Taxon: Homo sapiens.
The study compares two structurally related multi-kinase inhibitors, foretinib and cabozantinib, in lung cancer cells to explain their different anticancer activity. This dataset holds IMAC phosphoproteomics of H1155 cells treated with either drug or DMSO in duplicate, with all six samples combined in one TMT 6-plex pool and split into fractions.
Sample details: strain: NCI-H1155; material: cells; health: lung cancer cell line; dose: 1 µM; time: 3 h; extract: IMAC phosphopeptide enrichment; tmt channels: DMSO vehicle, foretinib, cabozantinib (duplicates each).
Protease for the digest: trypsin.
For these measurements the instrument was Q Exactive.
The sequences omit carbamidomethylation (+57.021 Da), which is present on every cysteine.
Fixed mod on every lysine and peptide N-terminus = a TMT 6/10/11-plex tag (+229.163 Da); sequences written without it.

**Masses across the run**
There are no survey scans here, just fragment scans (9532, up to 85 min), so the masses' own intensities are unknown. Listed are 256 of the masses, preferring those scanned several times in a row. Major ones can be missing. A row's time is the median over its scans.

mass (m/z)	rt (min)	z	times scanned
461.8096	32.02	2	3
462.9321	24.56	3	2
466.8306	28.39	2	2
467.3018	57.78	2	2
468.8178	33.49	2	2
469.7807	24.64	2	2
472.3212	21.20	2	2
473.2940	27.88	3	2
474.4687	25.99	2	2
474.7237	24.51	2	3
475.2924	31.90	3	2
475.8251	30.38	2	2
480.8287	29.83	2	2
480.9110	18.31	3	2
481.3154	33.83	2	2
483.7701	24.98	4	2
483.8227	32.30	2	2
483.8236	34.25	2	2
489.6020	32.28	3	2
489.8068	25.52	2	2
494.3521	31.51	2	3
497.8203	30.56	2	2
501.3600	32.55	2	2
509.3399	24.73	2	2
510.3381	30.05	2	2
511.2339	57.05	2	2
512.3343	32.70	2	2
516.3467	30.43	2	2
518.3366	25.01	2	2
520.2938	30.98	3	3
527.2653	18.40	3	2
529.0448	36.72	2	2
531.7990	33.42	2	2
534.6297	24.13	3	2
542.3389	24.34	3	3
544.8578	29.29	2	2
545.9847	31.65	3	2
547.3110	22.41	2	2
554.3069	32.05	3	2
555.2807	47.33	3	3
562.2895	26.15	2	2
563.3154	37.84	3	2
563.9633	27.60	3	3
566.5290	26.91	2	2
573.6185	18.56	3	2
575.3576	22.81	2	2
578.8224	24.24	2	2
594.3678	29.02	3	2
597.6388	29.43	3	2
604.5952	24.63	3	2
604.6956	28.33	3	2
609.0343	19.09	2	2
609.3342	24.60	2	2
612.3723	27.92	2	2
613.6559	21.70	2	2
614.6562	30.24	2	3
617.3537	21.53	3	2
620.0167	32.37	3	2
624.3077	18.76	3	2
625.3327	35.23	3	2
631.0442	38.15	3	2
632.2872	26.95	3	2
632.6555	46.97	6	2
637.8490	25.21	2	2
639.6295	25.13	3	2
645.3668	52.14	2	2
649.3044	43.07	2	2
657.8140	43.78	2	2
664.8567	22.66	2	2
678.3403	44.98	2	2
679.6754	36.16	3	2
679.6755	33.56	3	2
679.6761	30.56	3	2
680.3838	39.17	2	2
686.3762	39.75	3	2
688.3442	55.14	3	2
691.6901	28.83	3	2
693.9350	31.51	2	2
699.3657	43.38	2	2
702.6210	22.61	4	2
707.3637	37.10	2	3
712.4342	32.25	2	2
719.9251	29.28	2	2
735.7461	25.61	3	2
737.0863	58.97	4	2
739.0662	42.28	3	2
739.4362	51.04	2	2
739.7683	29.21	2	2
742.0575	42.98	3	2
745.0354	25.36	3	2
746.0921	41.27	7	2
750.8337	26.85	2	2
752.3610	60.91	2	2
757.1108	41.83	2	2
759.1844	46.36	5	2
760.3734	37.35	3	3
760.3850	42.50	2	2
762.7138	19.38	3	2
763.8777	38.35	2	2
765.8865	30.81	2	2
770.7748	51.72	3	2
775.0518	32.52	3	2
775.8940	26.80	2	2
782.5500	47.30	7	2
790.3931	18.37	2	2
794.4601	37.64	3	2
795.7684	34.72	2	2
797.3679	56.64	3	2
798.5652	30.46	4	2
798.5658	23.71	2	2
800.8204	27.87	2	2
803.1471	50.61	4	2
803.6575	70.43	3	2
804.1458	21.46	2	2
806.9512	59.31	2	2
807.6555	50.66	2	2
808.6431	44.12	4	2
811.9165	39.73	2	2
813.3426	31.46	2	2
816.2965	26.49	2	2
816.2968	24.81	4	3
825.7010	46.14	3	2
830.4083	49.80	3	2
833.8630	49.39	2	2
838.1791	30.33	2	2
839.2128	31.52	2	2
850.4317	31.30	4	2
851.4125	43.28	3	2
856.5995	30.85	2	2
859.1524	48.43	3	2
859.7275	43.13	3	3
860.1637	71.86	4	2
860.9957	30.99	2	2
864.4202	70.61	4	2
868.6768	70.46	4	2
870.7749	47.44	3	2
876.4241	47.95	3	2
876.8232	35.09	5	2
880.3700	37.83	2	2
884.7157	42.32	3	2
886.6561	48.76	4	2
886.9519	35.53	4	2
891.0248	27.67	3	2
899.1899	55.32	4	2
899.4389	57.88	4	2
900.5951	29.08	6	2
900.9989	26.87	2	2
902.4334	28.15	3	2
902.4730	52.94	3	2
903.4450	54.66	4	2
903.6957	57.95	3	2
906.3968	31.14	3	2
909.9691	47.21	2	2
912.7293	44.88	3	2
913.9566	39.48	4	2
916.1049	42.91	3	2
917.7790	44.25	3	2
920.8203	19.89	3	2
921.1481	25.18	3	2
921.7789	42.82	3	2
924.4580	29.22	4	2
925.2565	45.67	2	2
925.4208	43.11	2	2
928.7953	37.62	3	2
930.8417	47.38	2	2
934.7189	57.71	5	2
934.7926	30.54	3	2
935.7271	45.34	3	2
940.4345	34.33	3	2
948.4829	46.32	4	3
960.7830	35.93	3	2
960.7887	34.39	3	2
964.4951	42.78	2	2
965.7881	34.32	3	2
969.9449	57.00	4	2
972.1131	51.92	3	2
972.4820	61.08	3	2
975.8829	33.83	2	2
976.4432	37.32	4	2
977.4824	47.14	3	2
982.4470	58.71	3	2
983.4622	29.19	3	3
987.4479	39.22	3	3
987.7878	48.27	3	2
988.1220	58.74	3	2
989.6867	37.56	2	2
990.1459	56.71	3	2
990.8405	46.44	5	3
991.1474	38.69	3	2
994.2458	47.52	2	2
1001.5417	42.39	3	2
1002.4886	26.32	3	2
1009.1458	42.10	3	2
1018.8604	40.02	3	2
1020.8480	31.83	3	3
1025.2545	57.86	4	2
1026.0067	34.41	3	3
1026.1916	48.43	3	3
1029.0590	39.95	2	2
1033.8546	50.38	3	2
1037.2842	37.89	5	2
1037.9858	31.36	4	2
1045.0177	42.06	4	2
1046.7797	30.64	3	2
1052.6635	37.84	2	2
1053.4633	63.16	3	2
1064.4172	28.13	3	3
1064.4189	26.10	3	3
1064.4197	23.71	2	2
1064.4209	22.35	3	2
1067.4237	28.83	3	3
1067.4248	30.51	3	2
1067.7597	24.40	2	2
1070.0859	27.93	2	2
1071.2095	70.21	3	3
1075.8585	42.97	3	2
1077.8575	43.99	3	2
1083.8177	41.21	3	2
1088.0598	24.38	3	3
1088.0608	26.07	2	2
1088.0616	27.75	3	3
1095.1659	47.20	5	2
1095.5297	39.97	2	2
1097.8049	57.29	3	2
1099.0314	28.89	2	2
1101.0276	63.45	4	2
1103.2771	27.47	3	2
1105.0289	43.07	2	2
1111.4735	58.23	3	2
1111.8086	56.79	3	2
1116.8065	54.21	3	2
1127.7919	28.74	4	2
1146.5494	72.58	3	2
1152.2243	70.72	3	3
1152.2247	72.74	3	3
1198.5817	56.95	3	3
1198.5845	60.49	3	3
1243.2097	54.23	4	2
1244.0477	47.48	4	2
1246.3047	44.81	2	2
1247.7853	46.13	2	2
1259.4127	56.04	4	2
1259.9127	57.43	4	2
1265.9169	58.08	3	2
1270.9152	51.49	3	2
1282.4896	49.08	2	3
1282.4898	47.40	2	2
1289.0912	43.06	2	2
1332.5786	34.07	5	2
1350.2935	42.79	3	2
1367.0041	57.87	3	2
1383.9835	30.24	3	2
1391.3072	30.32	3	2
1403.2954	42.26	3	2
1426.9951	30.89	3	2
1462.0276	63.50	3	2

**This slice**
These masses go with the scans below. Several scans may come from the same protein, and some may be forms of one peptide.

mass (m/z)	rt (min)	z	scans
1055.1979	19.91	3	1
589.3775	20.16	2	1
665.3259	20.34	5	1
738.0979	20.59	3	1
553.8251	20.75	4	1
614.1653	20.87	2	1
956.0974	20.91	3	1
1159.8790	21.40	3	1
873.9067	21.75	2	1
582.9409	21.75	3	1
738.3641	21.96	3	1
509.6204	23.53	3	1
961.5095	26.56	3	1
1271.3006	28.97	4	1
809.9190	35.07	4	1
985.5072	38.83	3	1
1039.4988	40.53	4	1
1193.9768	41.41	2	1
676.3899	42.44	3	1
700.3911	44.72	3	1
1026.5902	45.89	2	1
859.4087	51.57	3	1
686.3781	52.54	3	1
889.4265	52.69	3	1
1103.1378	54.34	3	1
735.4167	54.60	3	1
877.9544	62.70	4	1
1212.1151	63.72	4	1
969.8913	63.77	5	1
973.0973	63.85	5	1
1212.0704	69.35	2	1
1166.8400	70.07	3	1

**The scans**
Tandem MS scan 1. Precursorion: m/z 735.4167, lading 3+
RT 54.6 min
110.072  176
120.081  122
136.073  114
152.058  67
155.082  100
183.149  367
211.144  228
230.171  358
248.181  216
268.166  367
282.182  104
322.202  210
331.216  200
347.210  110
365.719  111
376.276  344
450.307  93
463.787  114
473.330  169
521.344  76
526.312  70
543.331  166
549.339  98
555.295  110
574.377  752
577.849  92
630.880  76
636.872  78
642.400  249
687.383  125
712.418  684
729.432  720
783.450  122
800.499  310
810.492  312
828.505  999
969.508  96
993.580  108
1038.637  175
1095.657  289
Marked peaks: 376.276 [y1], 574.377 [y3], 555.295 [y8²⁺], 331.216 [b1], 642.400 [b4], 729.432 [b5], 828.505 [b6], 1038.637 [b8], 1095.657 [b9], 322.202 [y4-H3PO4²⁺], 365.719 [y5-H3PO4²⁺], 783.450 [y14-H3PO4²⁺], 810.492 [b6-H2O], 155.082 [internal-GP], 183.149 [internal-PI-CO], 211.144 [internal-PI], 268.166 [internal-PLG], 282.182 [internal-PLA], 549.339 [internal-PLGPLA], 230.171 [tag ion]
First choice: TPITSVPLGPLASS(ph)PTK
Match probability: 0.90
Other possibilities: TPITSVPLGPLAS(ph)SPTK (confidence 0.05)

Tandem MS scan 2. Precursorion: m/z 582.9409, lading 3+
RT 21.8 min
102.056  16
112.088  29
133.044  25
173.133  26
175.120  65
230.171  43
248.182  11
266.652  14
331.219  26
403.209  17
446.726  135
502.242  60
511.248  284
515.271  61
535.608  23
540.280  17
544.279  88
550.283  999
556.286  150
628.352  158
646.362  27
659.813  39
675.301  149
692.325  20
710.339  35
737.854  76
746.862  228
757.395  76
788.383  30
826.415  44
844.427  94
Marked peaks: 175.120 [y1], 266.652 [y4²⁺], 692.325 [y5], 403.209 [y6²⁺], 446.726 [y7²⁺], 511.248 [y8²⁺], 331.219 [b1], 515.271 [y4-NH3], 675.301 [y5-NH3], 788.383 [y6-NH3], 502.242 [y8-H2O²⁺], 659.813 [y11-H3PO4²⁺], 628.352 [b4-H3PO4], 757.395 [b5-H3PO4], 844.427 [b6-H3PO4], 550.283 [prec-H3PO4³⁺], 102.056 [imm(E)], 112.088 [imm(R-NH3)], 133.044 [imm(C(cam))], 230.171 [tag ion]
First choice: TLS(ph)DESICSNRR
Match probability: 0.65
Other possibilities: TLSDES(ph)ICSNRR (confidence 0.20); T(ph)LSDESICSNRR (confidence 0.15)

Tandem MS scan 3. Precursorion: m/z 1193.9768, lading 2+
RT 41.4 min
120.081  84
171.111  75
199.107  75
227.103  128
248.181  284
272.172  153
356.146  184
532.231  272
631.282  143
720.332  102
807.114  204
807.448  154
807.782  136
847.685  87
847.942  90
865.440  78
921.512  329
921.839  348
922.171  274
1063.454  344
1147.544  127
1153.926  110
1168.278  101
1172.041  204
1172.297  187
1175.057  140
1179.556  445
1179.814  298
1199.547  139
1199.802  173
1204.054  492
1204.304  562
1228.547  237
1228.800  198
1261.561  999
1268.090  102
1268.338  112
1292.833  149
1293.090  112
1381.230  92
Marked peaks: -
First choice: not identified

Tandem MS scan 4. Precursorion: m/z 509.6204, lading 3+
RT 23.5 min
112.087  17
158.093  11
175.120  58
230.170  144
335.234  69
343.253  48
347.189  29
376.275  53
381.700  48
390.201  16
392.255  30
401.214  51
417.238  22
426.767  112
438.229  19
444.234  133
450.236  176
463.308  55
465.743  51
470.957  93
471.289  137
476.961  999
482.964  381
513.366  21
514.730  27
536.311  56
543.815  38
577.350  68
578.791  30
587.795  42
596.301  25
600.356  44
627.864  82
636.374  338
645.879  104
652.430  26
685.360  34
Marked peaks: 376.275 [y1], 463.308 [y2], 577.350 [y3], 343.253 [b1], 335.234 [b4²⁺], 392.255 [b5²⁺], 543.815 [y8-H3PO4²⁺], 652.430 [b4-NH3], 426.767 [b6-H3PO4²⁺], 476.961 [prec-H3PO4³⁺], 112.087 [imm(R-NH3)], 230.170 [tag ion]
First choice: LLGRNS(ph)NSK
Match probability: 0.99
Other possibilities: none

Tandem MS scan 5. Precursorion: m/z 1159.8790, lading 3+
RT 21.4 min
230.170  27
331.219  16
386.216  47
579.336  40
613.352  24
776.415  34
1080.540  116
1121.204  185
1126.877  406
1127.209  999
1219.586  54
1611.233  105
Marked peaks: 386.216 [y3], 579.336 [y7²⁺], 331.219 [b1], 613.352 [b5], 776.415 [b6], 1219.586 [b11], 1080.540 [y17-H3PO4²⁺], 1126.877 [prec-H3PO4³⁺], 230.170 [tag ion], 1127.209 [prec-H3PO4³⁺ isotope]
First choice: TGGPAYGPSSDVS(ph)TASETESEKREEPNR picked at isotope +1
Match probability: 0.15
Other possibilities: TGGPAYGPSSDVSTAS(ph)ETESEKREEPNR picked at isotope +1 (confidence 0.15); TGGPAYGPSSDVSTASETES(ph)EKREEPNR picked at isotope +1 (confidence 0.15); TGGPAYGPSSDVSTASET(ph)ESEKREEPNR picked at isotope +1 (confidence 0.05); anything else (confidence 0.50)

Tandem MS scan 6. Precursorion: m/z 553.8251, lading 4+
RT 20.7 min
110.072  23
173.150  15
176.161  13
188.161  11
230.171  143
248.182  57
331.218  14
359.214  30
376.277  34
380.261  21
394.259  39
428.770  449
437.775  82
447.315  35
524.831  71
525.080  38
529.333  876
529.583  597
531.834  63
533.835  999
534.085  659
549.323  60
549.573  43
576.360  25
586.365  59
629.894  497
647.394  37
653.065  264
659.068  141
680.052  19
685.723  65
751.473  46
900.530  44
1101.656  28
Marked peaks: 376.277 [y1], 447.315 [y2], 576.360 [y3], 531.834 [y5²⁺], 629.894 [y7²⁺], 359.214 [b1], 394.259 [b3²⁺], 428.770 [b4-H3PO4²⁺], 331.218 [a1], 529.333 [prec-H3PO4⁴⁺], 549.323 [prec-H2O⁴⁺], 549.573 [prec-NH3⁴⁺], 230.171 [tag ion], 529.583 [prec-H3PO4⁴⁺ isotope]
First choice: EAKS(ph)PVKEEAK
Match probability: 0.99
Other possibilities: none

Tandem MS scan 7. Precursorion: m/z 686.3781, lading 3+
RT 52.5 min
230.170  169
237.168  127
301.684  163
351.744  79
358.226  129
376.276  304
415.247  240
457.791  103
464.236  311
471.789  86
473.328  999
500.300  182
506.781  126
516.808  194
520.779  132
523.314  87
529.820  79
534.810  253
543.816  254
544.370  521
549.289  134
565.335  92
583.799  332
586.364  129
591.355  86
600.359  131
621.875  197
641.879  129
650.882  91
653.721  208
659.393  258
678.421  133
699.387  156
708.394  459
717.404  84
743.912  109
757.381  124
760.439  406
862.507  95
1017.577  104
Marked peaks: 376.276 [y1], 473.328 [y2], 237.168 [y2²⁺], 544.370 [y3], 659.393 [y4], 760.439 [y5], 1017.577 [y8], 464.236 [b5²⁺], 520.779 [b6²⁺], 549.289 [b7²⁺], 757.381 [b11²⁺], 301.684 [b3-H3PO4²⁺], 358.226 [b4-H3PO4²⁺], 415.247 [b5-H3PO4²⁺], 471.789 [b6-H3PO4²⁺], 500.300 [b7-H3PO4²⁺], 543.816 [b8-H3PO4²⁺], 583.799 [b8-H2O²⁺], 600.359 [b9-H3PO4²⁺], 650.882 [b10-H3PO4²⁺], 708.394 [b11-H3PO4²⁺], 743.912 [b12-H3PO4²⁺], 653.721 [prec-H3PO4³⁺], 230.170 [tag ion]
First choice: RFS(ph)LNLGSITDAPK
Match probability: 0.99
Other possibilities: none

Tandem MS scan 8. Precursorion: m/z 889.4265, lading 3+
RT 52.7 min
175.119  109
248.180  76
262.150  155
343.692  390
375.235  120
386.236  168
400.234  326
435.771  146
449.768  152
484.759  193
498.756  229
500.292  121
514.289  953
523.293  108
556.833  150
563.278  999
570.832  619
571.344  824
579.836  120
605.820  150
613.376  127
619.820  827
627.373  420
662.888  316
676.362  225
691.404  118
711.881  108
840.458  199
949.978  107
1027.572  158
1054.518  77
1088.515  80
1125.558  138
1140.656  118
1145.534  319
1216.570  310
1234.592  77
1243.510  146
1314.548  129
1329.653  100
Marked peaks: 175.119 [y1], 262.150 [y2], 375.235 [y3], 1243.510 [y12], 1314.548 [y13], 498.756 [b7²⁺], 1125.558 [b8], 563.278 [b8²⁺], 619.820 [b9²⁺], 676.362 [b10²⁺], 711.881 [b11²⁺], 1088.515 [y11-H3PO4], 1145.534 [y12-H3PO4], 1216.570 [y13-H3PO4], 1329.653 [y14-H3PO4], 343.692 [b5-H3PO4²⁺], 400.234 [b6-H3PO4²⁺], 449.768 [b7-H3PO4²⁺], 1027.572 [b8-H3PO4], 514.289 [b8-H3PO4²⁺], 1140.656 [b9-H3PO4], 570.832 [b9-H3PO4²⁺], 627.373 [b10-H3PO4²⁺], 662.888 [b11-H3PO4²⁺], 691.404 [b12-H3PO4²⁺]
First choice: S(ph)RSGSIVELIAGGGSSCS(ph)PVLSR picked at isotope +1
Match probability: 0.40
Other possibilities: SRSGS(ph)IVELIAGGGSSCS(ph)PVLSR picked at isotope +1 (confidence 0.35); SRS(ph)GSIVELIAGGGSSCS(ph)PVLSR picked at isotope +1 (confidence 0.05); anything else (confidence 0.20)

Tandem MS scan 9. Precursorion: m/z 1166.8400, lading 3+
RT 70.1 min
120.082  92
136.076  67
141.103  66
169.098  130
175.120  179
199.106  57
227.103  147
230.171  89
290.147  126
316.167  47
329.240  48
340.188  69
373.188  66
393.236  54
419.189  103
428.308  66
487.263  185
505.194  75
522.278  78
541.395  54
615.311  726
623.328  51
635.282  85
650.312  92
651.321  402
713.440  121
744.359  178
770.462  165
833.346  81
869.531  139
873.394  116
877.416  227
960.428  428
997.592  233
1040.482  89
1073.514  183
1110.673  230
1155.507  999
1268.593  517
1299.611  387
Marked peaks: 175.120 [y1], 290.147 [y2], 419.189 [y3], 615.311 [y5], 744.359 [y6], 873.394 [y7], 960.428 [y8], 1073.514 [y9], 1299.611 [y11], 650.312 [y11²⁺], 393.236 [b1], 522.278 [b2], 651.321 [b3], 877.416 [b5], 1040.482 [b6], 1155.507 [b7], 1268.593 [b8], 623.328 [a3], 141.103 [internal-PA-CO], 169.098 [internal-PA], 227.103 [internal-EP], 316.167 [internal-PAF], 340.188 [internal-PEL], 373.188 [internal-PAFG], 505.194 [internal-PEYD], 635.282 [internal-PAFGFD], 120.082 [imm(F)], 136.076 [imm(Y)], 230.171 [tag ion]
First choice: YEEPEYDIPAFGFDS(ph)EPELSEEPVEDR picked at isotope +1
Match probability: 0.99
Other possibilities: none

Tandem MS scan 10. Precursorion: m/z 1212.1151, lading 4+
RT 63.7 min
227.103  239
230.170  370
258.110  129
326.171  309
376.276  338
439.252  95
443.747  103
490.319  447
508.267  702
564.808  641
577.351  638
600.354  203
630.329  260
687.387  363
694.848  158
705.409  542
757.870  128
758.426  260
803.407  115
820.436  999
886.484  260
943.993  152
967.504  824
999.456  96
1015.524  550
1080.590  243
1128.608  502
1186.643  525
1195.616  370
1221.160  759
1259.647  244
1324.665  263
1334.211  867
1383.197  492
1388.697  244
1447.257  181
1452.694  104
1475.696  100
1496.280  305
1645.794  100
Marked peaks: 376.276 [y1], 490.319 [y2], 577.351 [y3], 705.409 [y4], 820.436 [y5], 967.504 [y6], 1080.590 [y7], 1195.616 [y8], 1324.665 [y9], 600.354 [b3], 687.387 [b4], 758.426 [b5], 886.484 [b6], 1015.524 [b7], 1128.608 [b8], 1259.647 [b9], 1388.697 [b10], 1186.643 [b17²⁺], 1383.197 [b20²⁺], 803.407 [y5-NH3], 1221.160 [b18-H3PO4²⁺], 1334.211 [b20-H3PO4²⁺], 1447.257 [b22-H3PO4²⁺], 227.103 [internal-PE], 258.110 [internal-QE], 326.171 [internal-PEV], 439.252 [internal-PEVL], 230.170 [tag ion]
First choice: EQLSAQELMESGLQIQKS(ph)PEPEVLSTQEDLFDQSNK picked at isotope +2
Match probability: 0.90
Other possibilities: EQLSAQELMES(ph)GLQIQKSPEPEVLSTQEDLFDQSNK picked at isotope +2 (confidence 0.10)

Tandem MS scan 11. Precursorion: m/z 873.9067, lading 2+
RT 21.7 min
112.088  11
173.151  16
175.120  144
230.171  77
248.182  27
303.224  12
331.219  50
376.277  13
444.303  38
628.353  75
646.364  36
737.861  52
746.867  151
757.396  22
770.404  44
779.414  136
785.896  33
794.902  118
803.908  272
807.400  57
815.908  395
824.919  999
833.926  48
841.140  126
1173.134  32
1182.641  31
Marked peaks: 175.120 [y1], 331.219 [b1], 444.303 [b2], 646.364 [b4], 628.353 [b4-H2O], 757.396 [b5-H2O], 737.861 [b11-H3PO4²⁺], 303.224 [a1], 824.919 [prec-H3PO4²⁺], 112.088 [imm(R-NH3)], 230.171 [tag ion]
First choice: TLSDES(ph)ICSNRR
Match probability: 0.45
Other possibilities: TLSDESICS(ph)NRR (confidence 0.35); TLS(ph)DESICSNRR (confidence 0.10)

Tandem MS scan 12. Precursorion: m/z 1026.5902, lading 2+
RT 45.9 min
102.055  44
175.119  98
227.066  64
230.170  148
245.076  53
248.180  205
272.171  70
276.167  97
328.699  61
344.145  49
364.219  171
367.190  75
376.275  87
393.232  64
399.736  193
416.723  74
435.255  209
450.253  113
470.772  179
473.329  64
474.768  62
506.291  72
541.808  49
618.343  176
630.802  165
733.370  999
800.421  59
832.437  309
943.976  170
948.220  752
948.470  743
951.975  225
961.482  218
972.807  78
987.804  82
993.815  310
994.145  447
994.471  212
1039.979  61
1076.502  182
Marked peaks: -
First choice: unassigned

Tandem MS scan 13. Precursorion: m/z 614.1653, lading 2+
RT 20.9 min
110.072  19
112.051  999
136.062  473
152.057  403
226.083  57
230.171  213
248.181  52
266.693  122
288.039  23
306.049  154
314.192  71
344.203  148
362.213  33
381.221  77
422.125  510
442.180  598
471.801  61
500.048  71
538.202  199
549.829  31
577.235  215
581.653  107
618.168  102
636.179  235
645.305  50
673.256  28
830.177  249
Marked peaks: -
First choice: unknown

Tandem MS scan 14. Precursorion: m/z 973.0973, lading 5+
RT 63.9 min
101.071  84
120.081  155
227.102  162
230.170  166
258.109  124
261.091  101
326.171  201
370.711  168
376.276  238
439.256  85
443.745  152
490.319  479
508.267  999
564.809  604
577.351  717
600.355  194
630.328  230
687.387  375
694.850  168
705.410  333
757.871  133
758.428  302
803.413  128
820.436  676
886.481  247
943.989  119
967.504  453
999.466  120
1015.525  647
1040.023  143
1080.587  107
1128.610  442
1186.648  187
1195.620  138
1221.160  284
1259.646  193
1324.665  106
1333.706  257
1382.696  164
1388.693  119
Marked peaks: 376.276 [y1], 490.319 [y2], 577.351 [y3], 705.410 [y4], 820.436 [y5], 967.504 [y6], 1080.587 [y7], 1195.620 [y8], 1324.665 [y9], 1040.023 [y16²⁺], 600.355 [b3], 687.387 [b4], 758.428 [b5], 886.481 [b6], 1015.525 [b7], 1128.610 [b8], 1259.646 [b9], 1388.693 [b10], 803.413 [y5-NH3], 1221.160 [b18-H3PO4²⁺], 227.102 [internal-EP], 258.109 [internal-QE], 261.091 [internal-ME], 326.171 [internal-PEV], 439.256 [internal-PEVL], 101.071 [imm(Q)], 120.081 [imm(F)], 230.170 [tag ion]
First choice: EQLSAQELMES(ph)GLQIQKSP(ox)EPEVLSTQEDLFDQSNK picked at isotope +2
Match probability: 0.70
Other possibilities: EQLSAQELMES(ph)GLQIQKSPEP(ox)EVLSTQEDLFDQSNK picked at isotope +2 (confidence 0.15); anything else (confidence 0.15)

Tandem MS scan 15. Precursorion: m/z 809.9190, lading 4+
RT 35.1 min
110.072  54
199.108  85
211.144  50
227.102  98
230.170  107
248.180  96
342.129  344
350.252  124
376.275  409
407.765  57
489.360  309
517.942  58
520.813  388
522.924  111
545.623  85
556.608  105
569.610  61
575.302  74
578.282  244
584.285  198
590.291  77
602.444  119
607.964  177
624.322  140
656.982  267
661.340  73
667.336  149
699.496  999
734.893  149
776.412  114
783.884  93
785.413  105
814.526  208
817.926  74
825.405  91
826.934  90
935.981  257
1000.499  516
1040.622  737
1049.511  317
Marked peaks: 376.275 [y1], 489.360 [y2], 602.444 [y3], 699.496 [y4], 350.252 [y4²⁺], 814.526 [y5], 407.765 [y5²⁺], 1040.622 [y7], 520.813 [y7²⁺], 783.884 [b10²⁺], 522.924 [b10³⁺], 556.608 [b11³⁺], 590.291 [b12³⁺], 656.982 [b14³⁺], 734.893 [b10-H3PO4²⁺], 825.405 [b11-H2O²⁺], 935.981 [b14-H3PO4²⁺], 1000.499 [b15-H3PO4²⁺], 199.108 [internal-PE-CO], 211.144 [internal-PL], 227.102 [internal-PE], 342.129 [internal-PED], 110.072 [imm(H)], 230.170 [tag ion]
First choice: KVSGDS(ph)SHTETTAEEVPEDPLLK
Match probability: 0.35
Other possibilities: KVSGDSS(ph)HTETTAEEVPEDPLLK (confidence 0.30); KVS(ph)GDSSHTETTAEEVPEDPLLK (confidence 0.20); KVSGDSSHT(ph)ETTAEEVPEDPLLK (confidence 0.10)

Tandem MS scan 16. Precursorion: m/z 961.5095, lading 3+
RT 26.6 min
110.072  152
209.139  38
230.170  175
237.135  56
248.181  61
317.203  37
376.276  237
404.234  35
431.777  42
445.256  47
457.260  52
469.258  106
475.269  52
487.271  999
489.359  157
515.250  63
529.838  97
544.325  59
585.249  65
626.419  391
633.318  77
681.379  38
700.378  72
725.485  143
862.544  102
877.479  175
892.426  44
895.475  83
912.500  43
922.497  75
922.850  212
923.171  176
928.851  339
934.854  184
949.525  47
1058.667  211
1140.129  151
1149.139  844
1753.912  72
Marked peaks: 376.276 [y1], 489.359 [y2], 626.419 [y3], 725.485 [y4], 862.544 [y5], 431.777 [y5²⁺], 1058.667 [y7], 529.838 [y7²⁺], 877.479 [y13²⁺], 1149.139 [y18²⁺], 317.203 [b1], 404.234 [b2], 585.249 [b3], 515.250 [b7²⁺], 633.318 [b9²⁺], 1140.129 [y18-H2O²⁺], 487.271 [b3-H3PO4], 681.379 [b5-H3PO4], 209.139 [internal-HV-CO], 237.135 [internal-HV], 445.256 [internal-PPLH], 544.325 [internal-PPLHV], 110.072 [imm(H)], 230.170 [tag ion]
First choice: SST(ph)PPLHVHVDENTPVHVHIK picked at isotope +1
Match probability: 0.95
Other possibilities: none

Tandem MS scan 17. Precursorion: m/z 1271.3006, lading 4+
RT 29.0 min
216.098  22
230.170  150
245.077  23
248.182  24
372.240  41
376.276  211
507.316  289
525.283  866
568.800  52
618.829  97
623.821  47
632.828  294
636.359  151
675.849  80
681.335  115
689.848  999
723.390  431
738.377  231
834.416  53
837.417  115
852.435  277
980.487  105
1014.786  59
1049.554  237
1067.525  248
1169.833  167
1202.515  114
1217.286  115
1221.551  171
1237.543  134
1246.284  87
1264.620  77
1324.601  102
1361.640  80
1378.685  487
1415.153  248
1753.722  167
Marked peaks: 376.276 [y1], 507.316 [y2], 636.359 [y3], 723.390 [y4], 852.435 [y5], 980.487 [y6], 1067.525 [y7], 1049.554 [b7], 525.283 [b7²⁺], 568.800 [b8²⁺], 632.828 [b9²⁺], 1378.685 [b10], 689.848 [b10²⁺], 738.377 [b11²⁺], 837.417 [b13²⁺], 834.416 [y5-H2O], 623.821 [b9-H2O²⁺], 681.335 [b10-NH3²⁺], 1415.153 [b23-H3PO4²⁺], 216.098 [internal-QS], 230.170 [tag ion]
First choice: RQSGLYDSQNPPTVNNCAQDRES(ph)PDGS(ph)YTEEQSQESEMK picked at isotope +2
Match probability: 0.40
Other possibilities: RQSGLYDSQNPPTVNNCAQDRES(ph)PDGSYT(ph)EEQSQESEMK picked at isotope +2 (confidence 0.15); RQSGLYDSQNPPTVNNCAQDRES(ph)PDGSY(ph)TEEQSQESEMK picked at isotope +2 (confidence 0.10); RQSGLYDSQNPPTVNNCAQDRES(ph)PDGSYTEEQS(ph)QESEMK picked at isotope +2 (confidence 0.05); anything else (confidence 0.30)

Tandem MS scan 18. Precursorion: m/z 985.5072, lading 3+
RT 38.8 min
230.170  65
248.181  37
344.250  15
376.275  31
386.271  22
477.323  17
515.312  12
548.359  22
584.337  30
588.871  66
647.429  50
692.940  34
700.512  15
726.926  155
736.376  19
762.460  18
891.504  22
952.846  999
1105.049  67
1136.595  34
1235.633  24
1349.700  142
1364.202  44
Marked peaks: 376.275 [y1], 477.323 [y2], 548.359 [y3], 647.429 [y4], 762.460 [y5], 588.871 [y7²⁺], 726.926 [y9²⁺], 891.504 [y12²⁺], 1136.595 [y17²⁺], 386.271 [b1], 515.312 [b2], 1235.633 [y19-H3PO4²⁺], 584.337 [b3-H3PO4], 1105.049 [b16-H3PO4²⁺], 230.170 [tag ion]
First choice: RES(ph)CGSSVLTDFEGKDVATK picked at isotope +1
Match probability: 0.75
Other possibilities: RESCGS(ph)SVLTDFEGKDVATK picked at isotope +1 (confidence 0.10); RESCGSS(ph)VLTDFEGKDVATK picked at isotope +1 (confidence 0.10)

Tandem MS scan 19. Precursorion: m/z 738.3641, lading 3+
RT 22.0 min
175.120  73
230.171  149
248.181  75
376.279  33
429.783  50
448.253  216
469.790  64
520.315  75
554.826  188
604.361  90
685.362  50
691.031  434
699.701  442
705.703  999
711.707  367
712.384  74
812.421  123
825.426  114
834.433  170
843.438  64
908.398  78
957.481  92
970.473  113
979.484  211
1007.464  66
Marked peaks: 175.120 [y1], 448.253 [y4], 908.398 [y8], 1007.464 [y9], 469.790 [b4²⁺], 520.315 [b5²⁺], 554.826 [b6-H3PO4²⁺], 604.361 [b7-H3PO4²⁺], 834.433 [b11-H3PO4²⁺], 705.703 [prec-H3PO4³⁺], 230.171 [tag ion]
First choice: YKSTTS(ph)VSEEDVSSR
Match probability: 0.90
Other possibilities: YKSTT(ph)SVSEEDVSSR (confidence 0.05)

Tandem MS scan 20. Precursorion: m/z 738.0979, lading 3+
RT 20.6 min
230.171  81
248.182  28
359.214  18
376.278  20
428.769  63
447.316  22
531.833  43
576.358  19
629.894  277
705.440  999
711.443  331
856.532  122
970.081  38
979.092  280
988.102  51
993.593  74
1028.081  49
The same neutral mass as scan 6, at another charge and at about the same time. Shared peaks include scan 6's b1, y1, y2, y3, y5²⁺ and y7²⁺.
Marked peaks: 376.278 [y1], 447.316 [y2], 576.358 [y3], 531.833 [y5²⁺], 629.894 [y7²⁺], 359.214 [b1], 856.532 [b4-H3PO4], 428.769 [b4-H3PO4²⁺], 705.440 [prec-H3PO4³⁺], 230.171 [tag ion]
First choice: EAKS(ph)PVKEEAK
Match probability: 0.99
Other possibilities: none

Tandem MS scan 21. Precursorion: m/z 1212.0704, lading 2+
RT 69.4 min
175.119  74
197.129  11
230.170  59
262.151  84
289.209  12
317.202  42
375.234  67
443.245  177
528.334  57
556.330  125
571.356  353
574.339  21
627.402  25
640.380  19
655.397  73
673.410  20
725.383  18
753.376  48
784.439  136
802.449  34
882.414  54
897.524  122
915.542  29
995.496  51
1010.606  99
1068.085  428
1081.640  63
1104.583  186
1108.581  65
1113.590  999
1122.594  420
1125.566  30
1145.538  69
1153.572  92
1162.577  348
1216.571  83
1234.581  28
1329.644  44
Marked peaks: 175.119 [y1], 262.151 [y2], 375.234 [y3], 571.356 [y5], 317.202 [b1], 753.376 [b5], 882.414 [b6], 995.496 [b7], 1108.581 [b8], 640.380 [y6-H3PO4], 1145.538 [y12-H3PO4], 1216.571 [y13-H3PO4], 1329.644 [y14-H3PO4], 443.245 [b3-H3PO4], 556.330 [b4-H3PO4], 655.397 [b5-H3PO4], 784.439 [b6-H3PO4], 897.524 [b7-H3PO4], 1010.606 [b8-H3PO4], 1081.640 [b9-H3PO4], 289.209 [a1], 725.383 [a5], 1162.577 [prec-H3PO4²⁺], 197.129 [internal-PV], 230.170 [tag ion]
First choice: SGS(ph)IVELIAGGGSSCS(ph)PVLSR picked at isotope +1
Match probability: 0.95
Other possibilities: none

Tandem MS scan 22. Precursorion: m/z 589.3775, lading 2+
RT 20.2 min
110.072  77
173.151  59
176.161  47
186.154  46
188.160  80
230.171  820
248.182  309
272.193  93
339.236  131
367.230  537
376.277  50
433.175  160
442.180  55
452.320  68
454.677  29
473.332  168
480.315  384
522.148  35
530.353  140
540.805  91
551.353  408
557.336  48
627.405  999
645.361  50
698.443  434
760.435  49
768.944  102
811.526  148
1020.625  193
Marked peaks: 376.277 [y1], 473.332 [y2], 530.353 [y3], 627.405 [y4], 698.443 [y5], 811.526 [y6], 367.230 [b1], 480.315 [b2], 551.353 [b3], 339.236 [a1], 452.320 [a2], 110.072 [imm(H)], 230.171 [tag ion]
First choice: HIAPGPK
Match probability: 0.99
Other possibilities: none

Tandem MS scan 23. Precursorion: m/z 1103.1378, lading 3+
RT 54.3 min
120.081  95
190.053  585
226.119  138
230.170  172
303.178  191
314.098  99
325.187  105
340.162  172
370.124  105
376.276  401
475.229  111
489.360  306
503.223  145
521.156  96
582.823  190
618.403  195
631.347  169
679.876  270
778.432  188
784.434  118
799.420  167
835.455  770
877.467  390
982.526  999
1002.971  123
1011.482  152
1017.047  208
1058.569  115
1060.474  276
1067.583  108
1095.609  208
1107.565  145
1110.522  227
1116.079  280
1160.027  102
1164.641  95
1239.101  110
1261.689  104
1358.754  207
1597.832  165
Marked peaks: -
First choice: no reliable match

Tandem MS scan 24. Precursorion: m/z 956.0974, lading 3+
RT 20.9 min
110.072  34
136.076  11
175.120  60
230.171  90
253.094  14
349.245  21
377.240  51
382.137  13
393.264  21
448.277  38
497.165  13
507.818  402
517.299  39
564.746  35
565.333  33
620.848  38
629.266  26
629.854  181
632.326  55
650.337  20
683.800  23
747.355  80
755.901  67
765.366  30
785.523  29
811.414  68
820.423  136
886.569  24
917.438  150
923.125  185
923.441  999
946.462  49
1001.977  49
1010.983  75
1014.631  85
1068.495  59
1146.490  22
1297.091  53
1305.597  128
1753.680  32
Marked peaks: 175.120 [y1], 785.523 [y5], 393.264 [y5²⁺], 377.240 [b1], 448.277 [b2], 650.337 [b4], 765.366 [b5], 1146.490 [b8], 620.848 [y10-H3PO4²⁺], 811.414 [y13-H3PO4²⁺], 1001.977 [y16-H3PO4²⁺], 517.299 [b3-H2O], 632.326 [b4-H2O], 747.355 [b5-H2O], 564.746 [b8-H2O²⁺], 629.266 [b9-H2O²⁺], 1753.680 [b13-H2O], 1297.091 [b20-H3PO4²⁺], 349.245 [a1], 382.137 [internal-DEH], 497.165 [internal-DDEH], 110.072 [imm(H)], 230.171 [tag ion]
First choice: FASDDEHDEHDEN(deam)GAT(ph)GPVKR picked at isotope +1
Match probability: 0.85
Other possibilities: anything else (confidence 0.15)

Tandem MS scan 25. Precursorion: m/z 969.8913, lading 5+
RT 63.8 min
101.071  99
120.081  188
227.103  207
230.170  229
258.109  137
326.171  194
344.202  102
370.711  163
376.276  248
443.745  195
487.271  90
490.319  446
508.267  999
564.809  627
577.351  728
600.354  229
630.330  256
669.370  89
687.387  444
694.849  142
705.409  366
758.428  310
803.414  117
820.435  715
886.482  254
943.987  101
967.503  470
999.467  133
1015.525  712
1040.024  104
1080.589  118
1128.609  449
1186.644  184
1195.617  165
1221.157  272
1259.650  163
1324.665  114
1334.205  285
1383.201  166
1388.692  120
Marked peaks: 376.276 [y1], 490.319 [y2], 577.351 [y3], 705.409 [y4], 820.435 [y5], 967.503 [y6], 1080.589 [y7], 1195.617 [y8], 1324.665 [y9], 1040.024 [y16²⁺], 487.271 [b2], 600.354 [b3], 687.387 [b4], 758.428 [b5], 886.482 [b6], 1015.525 [b7], 1128.609 [b8], 1259.650 [b9], 1388.692 [b10], 1186.644 [b17²⁺], 1383.201 [b20²⁺], 344.202 [y4-H2O²⁺], 803.414 [y5-NH3], 669.370 [b4-H2O], 1221.157 [b18-H3PO4²⁺], 1334.205 [b20-H3PO4²⁺], 227.103 [internal-PE], 258.109 [internal-QE], 326.171 [internal-PEV], 101.071 [imm(Q)], 120.081 [imm(F)], 230.170 [tag ion]
First choice: EQLSAQELMESGLQIQKS(ph)PEPEVLSTQEDLFDQSNK picked at isotope +2
Match probability: 0.95
Other possibilities: none

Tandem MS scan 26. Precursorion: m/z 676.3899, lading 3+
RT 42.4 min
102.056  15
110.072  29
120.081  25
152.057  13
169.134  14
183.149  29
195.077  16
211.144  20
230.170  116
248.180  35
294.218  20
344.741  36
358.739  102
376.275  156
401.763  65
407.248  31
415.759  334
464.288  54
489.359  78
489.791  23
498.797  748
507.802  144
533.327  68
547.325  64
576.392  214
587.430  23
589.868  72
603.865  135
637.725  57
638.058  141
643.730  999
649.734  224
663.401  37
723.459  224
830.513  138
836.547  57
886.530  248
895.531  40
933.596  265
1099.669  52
Marked peaks: 376.275 [y1], 489.359 [y2], 576.392 [y3], 723.459 [y4], 836.547 [y5], 933.596 [y6], 587.430 [b1], 294.218 [b1²⁺], 358.739 [b2²⁺], 830.513 [b3], 415.759 [b3²⁺], 464.288 [b4²⁺], 1099.669 [y8-H3PO4], 407.248 [b3-NH3²⁺], 498.797 [b5-H3PO4²⁺], 547.325 [b6-H3PO4²⁺], 603.865 [b7-H3PO4²⁺], 643.730 [prec-H3PO4³⁺], 183.149 [internal-PL-CO], 211.144 [internal-PL], 102.056 [imm(E)], 120.081 [imm(F)], 230.170 [tag ion]
First choice: KENPS(ph)PLFSIK
Match probability: 0.99
Other possibilities: none

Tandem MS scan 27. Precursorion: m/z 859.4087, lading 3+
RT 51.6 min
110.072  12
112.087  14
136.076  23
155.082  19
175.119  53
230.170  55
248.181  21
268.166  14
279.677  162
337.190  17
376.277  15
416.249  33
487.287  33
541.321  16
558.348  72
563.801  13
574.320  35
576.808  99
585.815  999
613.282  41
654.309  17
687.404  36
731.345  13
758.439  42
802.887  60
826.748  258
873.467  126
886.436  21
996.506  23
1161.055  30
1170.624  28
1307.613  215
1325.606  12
Marked peaks: 175.119 [y1], 558.348 [y5], 279.677 [y5²⁺], 337.190 [y6²⁺], 1170.624 [y11], 585.815 [y11²⁺], 416.249 [b1], 487.287 [b2], 574.320 [b3], 687.404 [b4], 758.439 [b5], 873.467 [b6], 541.321 [y5-NH3], 886.436 [y8-NH3], 576.808 [y11-H2O²⁺], 802.887 [y15-H3PO4²⁺], 1307.613 [b10-H3PO4], 155.082 [internal-PG], 268.166 [internal-PGL], 613.282 [internal-PGLTED], 112.087 [imm(R-NH3)], 136.076 [imm(Y)], 230.170 [tag ion]
First choice: WASLADS(ph)YSDPGLTEDGLGRR picked at isotope +1
Match probability: 0.55
Other possibilities: WASLADSYS(ph)DPGLTEDGLGRR picked at isotope +1 (confidence 0.45)

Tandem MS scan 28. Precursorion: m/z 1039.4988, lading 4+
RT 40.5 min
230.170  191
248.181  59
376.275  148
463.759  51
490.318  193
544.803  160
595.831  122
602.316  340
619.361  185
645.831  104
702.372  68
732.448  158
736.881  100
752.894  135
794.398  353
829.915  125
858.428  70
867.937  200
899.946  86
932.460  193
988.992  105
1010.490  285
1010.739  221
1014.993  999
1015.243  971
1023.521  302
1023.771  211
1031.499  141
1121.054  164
Marked peaks: 376.275 [y1], 732.448 [y4], 595.831 [y8²⁺], 752.894 [y11²⁺], 867.937 [y13²⁺], 932.460 [y14²⁺], 988.992 [y15²⁺], 1121.054 [y17²⁺], 544.803 [b5²⁺], 602.316 [b6²⁺], 645.831 [b7²⁺], 702.372 [b8²⁺], 736.881 [b9-H3PO4²⁺], 794.398 [b10-H3PO4²⁺], 829.915 [b11-H3PO4²⁺], 858.428 [b12-H3PO4²⁺], 230.170 [tag ion]
First choice: KQEEDDSLS(ph)DAGTYTIETEAQDTEVEEARK
Match probability: 0.95
Other possibilities: none

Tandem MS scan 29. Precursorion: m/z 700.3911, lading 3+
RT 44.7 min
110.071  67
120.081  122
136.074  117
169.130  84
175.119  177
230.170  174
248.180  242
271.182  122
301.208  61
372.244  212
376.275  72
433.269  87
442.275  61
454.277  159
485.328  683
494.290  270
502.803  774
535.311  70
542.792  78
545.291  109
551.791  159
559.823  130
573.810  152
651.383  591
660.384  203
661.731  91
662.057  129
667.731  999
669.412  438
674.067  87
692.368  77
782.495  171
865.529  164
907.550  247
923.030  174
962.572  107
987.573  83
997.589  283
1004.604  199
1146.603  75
Marked peaks: 175.119 [y1], 271.182 [y4²⁺], 551.791 [y9²⁺], 301.208 [b1], 372.244 [b2], 485.328 [b3], 669.412 [b5], 782.495 [b6], 997.589 [b8], 907.550 [y8-H3PO4], 454.277 [y8-H3PO4²⁺], 1004.604 [y9-H3PO4], 502.803 [y9-H3PO4²⁺], 542.792 [y9-H2O²⁺], 559.823 [y10-H3PO4²⁺], 865.529 [b7-H2O], 667.731 [prec-H3PO4³⁺], 230.170 [tag ion]
First choice: AALPSLTNPPSLS(ph)PIRR
Match probability: 0.70
Other possibilities: AALPSLTNPPS(ph)LSPIRR (confidence 0.30)

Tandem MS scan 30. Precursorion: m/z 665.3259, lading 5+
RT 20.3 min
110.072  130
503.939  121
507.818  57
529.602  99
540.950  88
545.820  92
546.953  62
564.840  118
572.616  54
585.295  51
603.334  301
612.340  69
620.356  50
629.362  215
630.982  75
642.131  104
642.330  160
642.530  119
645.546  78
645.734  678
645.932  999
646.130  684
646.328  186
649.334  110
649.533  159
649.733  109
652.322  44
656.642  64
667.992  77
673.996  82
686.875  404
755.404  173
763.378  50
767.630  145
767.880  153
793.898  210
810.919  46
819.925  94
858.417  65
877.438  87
Marked peaks: 507.818 [y8²⁺], 564.840 [y9²⁺], 629.362 [y10²⁺], 686.875 [y11²⁺], 755.404 [y12²⁺], 503.939 [y12³⁺], 819.925 [y13²⁺], 546.953 [y13³⁺], 877.438 [y14²⁺], 585.295 [y14³⁺], 630.982 [y15³⁺], 673.996 [y16³⁺], 652.322 [b7²⁺], 620.356 [y10-H2O²⁺], 810.919 [y13-H2O²⁺], 545.820 [b6-H3PO4²⁺], 603.334 [b7-H3PO4²⁺], 793.898 [b10-H3PO4²⁺], 858.417 [b11-H3PO4²⁺], 645.734 [prec-H3PO4⁵⁺], 110.072 [imm(H)], 645.932 [prec-H3PO4⁵⁺ isotope], 646.130 [prec-H3PO4⁵⁺ 2nd isotope], 646.328 [prec-H3PO4⁵⁺ 3rd isotope]
First choice: TKFAS(ph)DDEHDEHDENGATGPVKR
Match probability: 0.60
Other possibilities: T(ph)KFASDDEHDEHDENGATGPVKR (confidence 0.30)

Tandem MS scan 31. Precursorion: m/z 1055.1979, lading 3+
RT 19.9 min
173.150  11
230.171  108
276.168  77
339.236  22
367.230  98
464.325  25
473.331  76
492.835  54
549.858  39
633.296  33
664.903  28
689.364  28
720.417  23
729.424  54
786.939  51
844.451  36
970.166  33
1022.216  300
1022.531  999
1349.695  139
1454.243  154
Marked peaks: 473.331 [y2], 464.325 [y4²⁺], 492.835 [y5²⁺], 549.858 [y6²⁺], 664.903 [y8²⁺], 729.424 [y9²⁺], 786.939 [y10²⁺], 844.451 [y11²⁺], 367.230 [b1], 720.417 [y9-H2O²⁺], 1349.695 [y19-H3PO4²⁺], 689.364 [b9-H3PO4²⁺], 339.236 [a1], 1022.216 [prec-H3PO4³⁺], 230.171 [tag ion]
First choice: HPKGEEGS(ph)DDDETENGPKPK picked at isotope +1
Match probability: 0.90
Other possibilities: none

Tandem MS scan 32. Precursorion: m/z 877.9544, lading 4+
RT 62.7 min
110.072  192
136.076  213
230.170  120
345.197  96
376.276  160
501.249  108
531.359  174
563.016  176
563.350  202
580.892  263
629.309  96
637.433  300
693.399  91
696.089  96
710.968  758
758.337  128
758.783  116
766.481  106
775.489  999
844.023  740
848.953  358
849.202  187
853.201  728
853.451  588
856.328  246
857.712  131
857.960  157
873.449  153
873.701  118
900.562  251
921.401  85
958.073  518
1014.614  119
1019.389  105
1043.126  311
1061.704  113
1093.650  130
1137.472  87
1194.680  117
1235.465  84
Marked peaks: 376.276 [y1], 1061.704 [y5], 531.359 [y5²⁺], 580.892 [y6²⁺], 637.433 [y7²⁺], 710.968 [y8²⁺], 775.489 [y9²⁺], 844.023 [y10²⁺], 563.016 [y10³⁺], 900.562 [y11²⁺], 958.073 [y12²⁺], 1014.614 [y13²⁺], 1043.126 [y14²⁺], 1093.650 [y15²⁺], 1194.680 [y17²⁺], 345.197 [b1], 856.328 [b5], 1019.389 [b6], 1235.465 [b8], 766.481 [y9-H2O²⁺], 501.249 [b3-H3PO4], 629.309 [b4-H3PO4], 853.201 [prec-H3PO4⁴⁺], 873.449 [prec-NH3⁴⁺], 110.072 [imm(H)], 136.076 [imm(Y)], 230.170 [tag ion], 563.350 [y10³⁺ isotope], 853.451 [prec-H3PO4⁴⁺ isotope], 873.701 [prec-NH3⁴⁺ isotope]
First choice: DSS(ph)QEYTDSTGIDLHEFLVNTLKK picked at isotope +1
Match probability: 0.50
Other possibilities: DS(ph)SQEYTDSTGIDLHEFLVNTLKK picked at isotope +1 (confidence 0.50)

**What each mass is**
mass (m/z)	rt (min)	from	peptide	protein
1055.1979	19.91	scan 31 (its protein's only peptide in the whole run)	HPKGEEGS(ph)DDDETENGPKPK picked at isotope +1	CTR9 (rests on one peptide)
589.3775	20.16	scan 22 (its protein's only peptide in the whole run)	HIAPGPK	SYNM (rests on one peptide)
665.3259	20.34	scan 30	TKFAS(ph)DDEHDEHDENGATGPVKR (site uncertain)	SSB
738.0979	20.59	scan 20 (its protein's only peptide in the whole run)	EAKS(ph)PVKEEAK	NEFH (rests on one peptide)
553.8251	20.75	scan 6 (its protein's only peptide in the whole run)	EAKS(ph)PVKEEAK	NEFH (rests on one peptide)
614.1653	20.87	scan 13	no label	-
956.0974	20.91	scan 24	FASDDEHDEHDEN(deam)GAT(ph)GPVKR picked at isotope +1	SSB
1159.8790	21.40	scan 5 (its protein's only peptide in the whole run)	TGGPAYGPSSDVS(ph)TASETESEKREEPNR picked at isotope +1 (only a guess)	FXR2, if the peptide is right (rests on one peptide)
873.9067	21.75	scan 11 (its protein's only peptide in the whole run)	TLSDES(ph)ICSNRR (site uncertain)	SIPA1L2 (rests on one peptide)
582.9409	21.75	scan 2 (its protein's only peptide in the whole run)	TLS(ph)DESICSNRR (site uncertain)	SIPA1L2 (rests on one peptide)
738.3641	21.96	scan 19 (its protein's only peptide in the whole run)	YKSTTS(ph)VSEEDVSSR (site uncertain)	PAWR (rests on one peptide)
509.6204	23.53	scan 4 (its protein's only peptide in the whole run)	LLGRNS(ph)NSK	CSDE1 (rests on one peptide)
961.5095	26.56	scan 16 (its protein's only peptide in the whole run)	SST(ph)PPLHVHVDENTPVHVHIK picked at isotope +1	ODF2 (rests on one peptide)
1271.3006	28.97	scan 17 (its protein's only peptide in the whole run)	RQSGLYDSQNPPTVNNCAQDRES(ph)PDGS(ph)YTEEQSQESEMK picked at isotope +2 (only a guess)	FNBP1, if the peptide is right (rests on one peptide)
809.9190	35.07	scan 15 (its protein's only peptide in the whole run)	KVSGDS(ph)SHTETTAEEVPEDPLLK (site uncertain)	BCOR (rests on one peptide)
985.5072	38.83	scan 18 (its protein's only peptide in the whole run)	RES(ph)CGSSVLTDFEGKDVATK picked at isotope +1 (site uncertain)	ZNF185 (rests on one peptide)
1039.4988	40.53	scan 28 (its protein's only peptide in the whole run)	KQEEDDSLS(ph)DAGTYTIETEAQDTEVEEARK	CEP170B (rests on one peptide)
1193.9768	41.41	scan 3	no label	-
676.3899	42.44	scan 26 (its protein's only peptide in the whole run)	KENPS(ph)PLFSIK	PHRF1 (rests on one peptide)
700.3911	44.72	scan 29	AALPSLTNPPSLS(ph)PIRR (site uncertain)	HTT
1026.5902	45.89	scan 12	no label	-
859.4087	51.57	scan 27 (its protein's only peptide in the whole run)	WASLADS(ph)YSDPGLTEDGLGRR picked at isotope +1 (site uncertain)	CEP170B (rests on one peptide)
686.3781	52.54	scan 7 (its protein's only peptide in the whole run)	RFS(ph)LNLGSITDAPK	PCLO (rests on one peptide)
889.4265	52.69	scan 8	S(ph)RSGSIVELIAGGGSSCS(ph)PVLSR picked at isotope +1 (only a guess)	HTT, if the peptide is right
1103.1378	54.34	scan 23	no label	-
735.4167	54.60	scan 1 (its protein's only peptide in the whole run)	TPITSVPLGPLASS(ph)PTK (site uncertain)	ZFHX3 (rests on one peptide)
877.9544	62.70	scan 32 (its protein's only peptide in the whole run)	DSS(ph)QEYTDSTGIDLHEFLVNTLKK picked at isotope +1 (site uncertain)	R3HDM2 (rests on one peptide)
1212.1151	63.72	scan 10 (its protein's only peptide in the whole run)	EQLSAQELMESGLQIQKS(ph)PEPEVLSTQEDLFDQSNK picked at isotope +2 (site uncertain)	TP53BP1 (rests on one peptide)
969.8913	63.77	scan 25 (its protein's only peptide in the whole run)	EQLSAQELMESGLQIQKS(ph)PEPEVLSTQEDLFDQSNK picked at isotope +2	TP53BP1 (rests on one peptide)
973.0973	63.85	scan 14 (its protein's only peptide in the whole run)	EQLSAQELMES(ph)GLQIQKSP(ox)EPEVLSTQEDLFDQSNK picked at isotope +2 (site uncertain)	TP53BP1 (rests on one peptide)
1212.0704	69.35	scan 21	SGS(ph)IVELIAGGGSSCS(ph)PVLSR picked at isotope +1	HTT
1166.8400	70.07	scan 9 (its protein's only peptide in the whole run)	YEEPEYDIPAFGFDS(ph)EPELSEEPVEDR picked at isotope +1	SH3PXD2A (rests on one peptide)

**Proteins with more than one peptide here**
- Scans 21 and 29: 2 peptides of Huntingtin (HTT, P42858). These scans cover residues 417-437 and 1167-1183 of its 3142 residues. Scan 8 may belong here too.
- Scans 24 and 30: 2 peptides of Lupus La protein (SSB, P05455). These scans cover residues 362-384 of its 408 residues.
- Scans 27 and 28: 2 peptides of Centrosomal protein of 170 kDa protein B (CEP170B, Q9Y4F5). These scans cover residues 557-586 and 665-685 of its 1589 residues.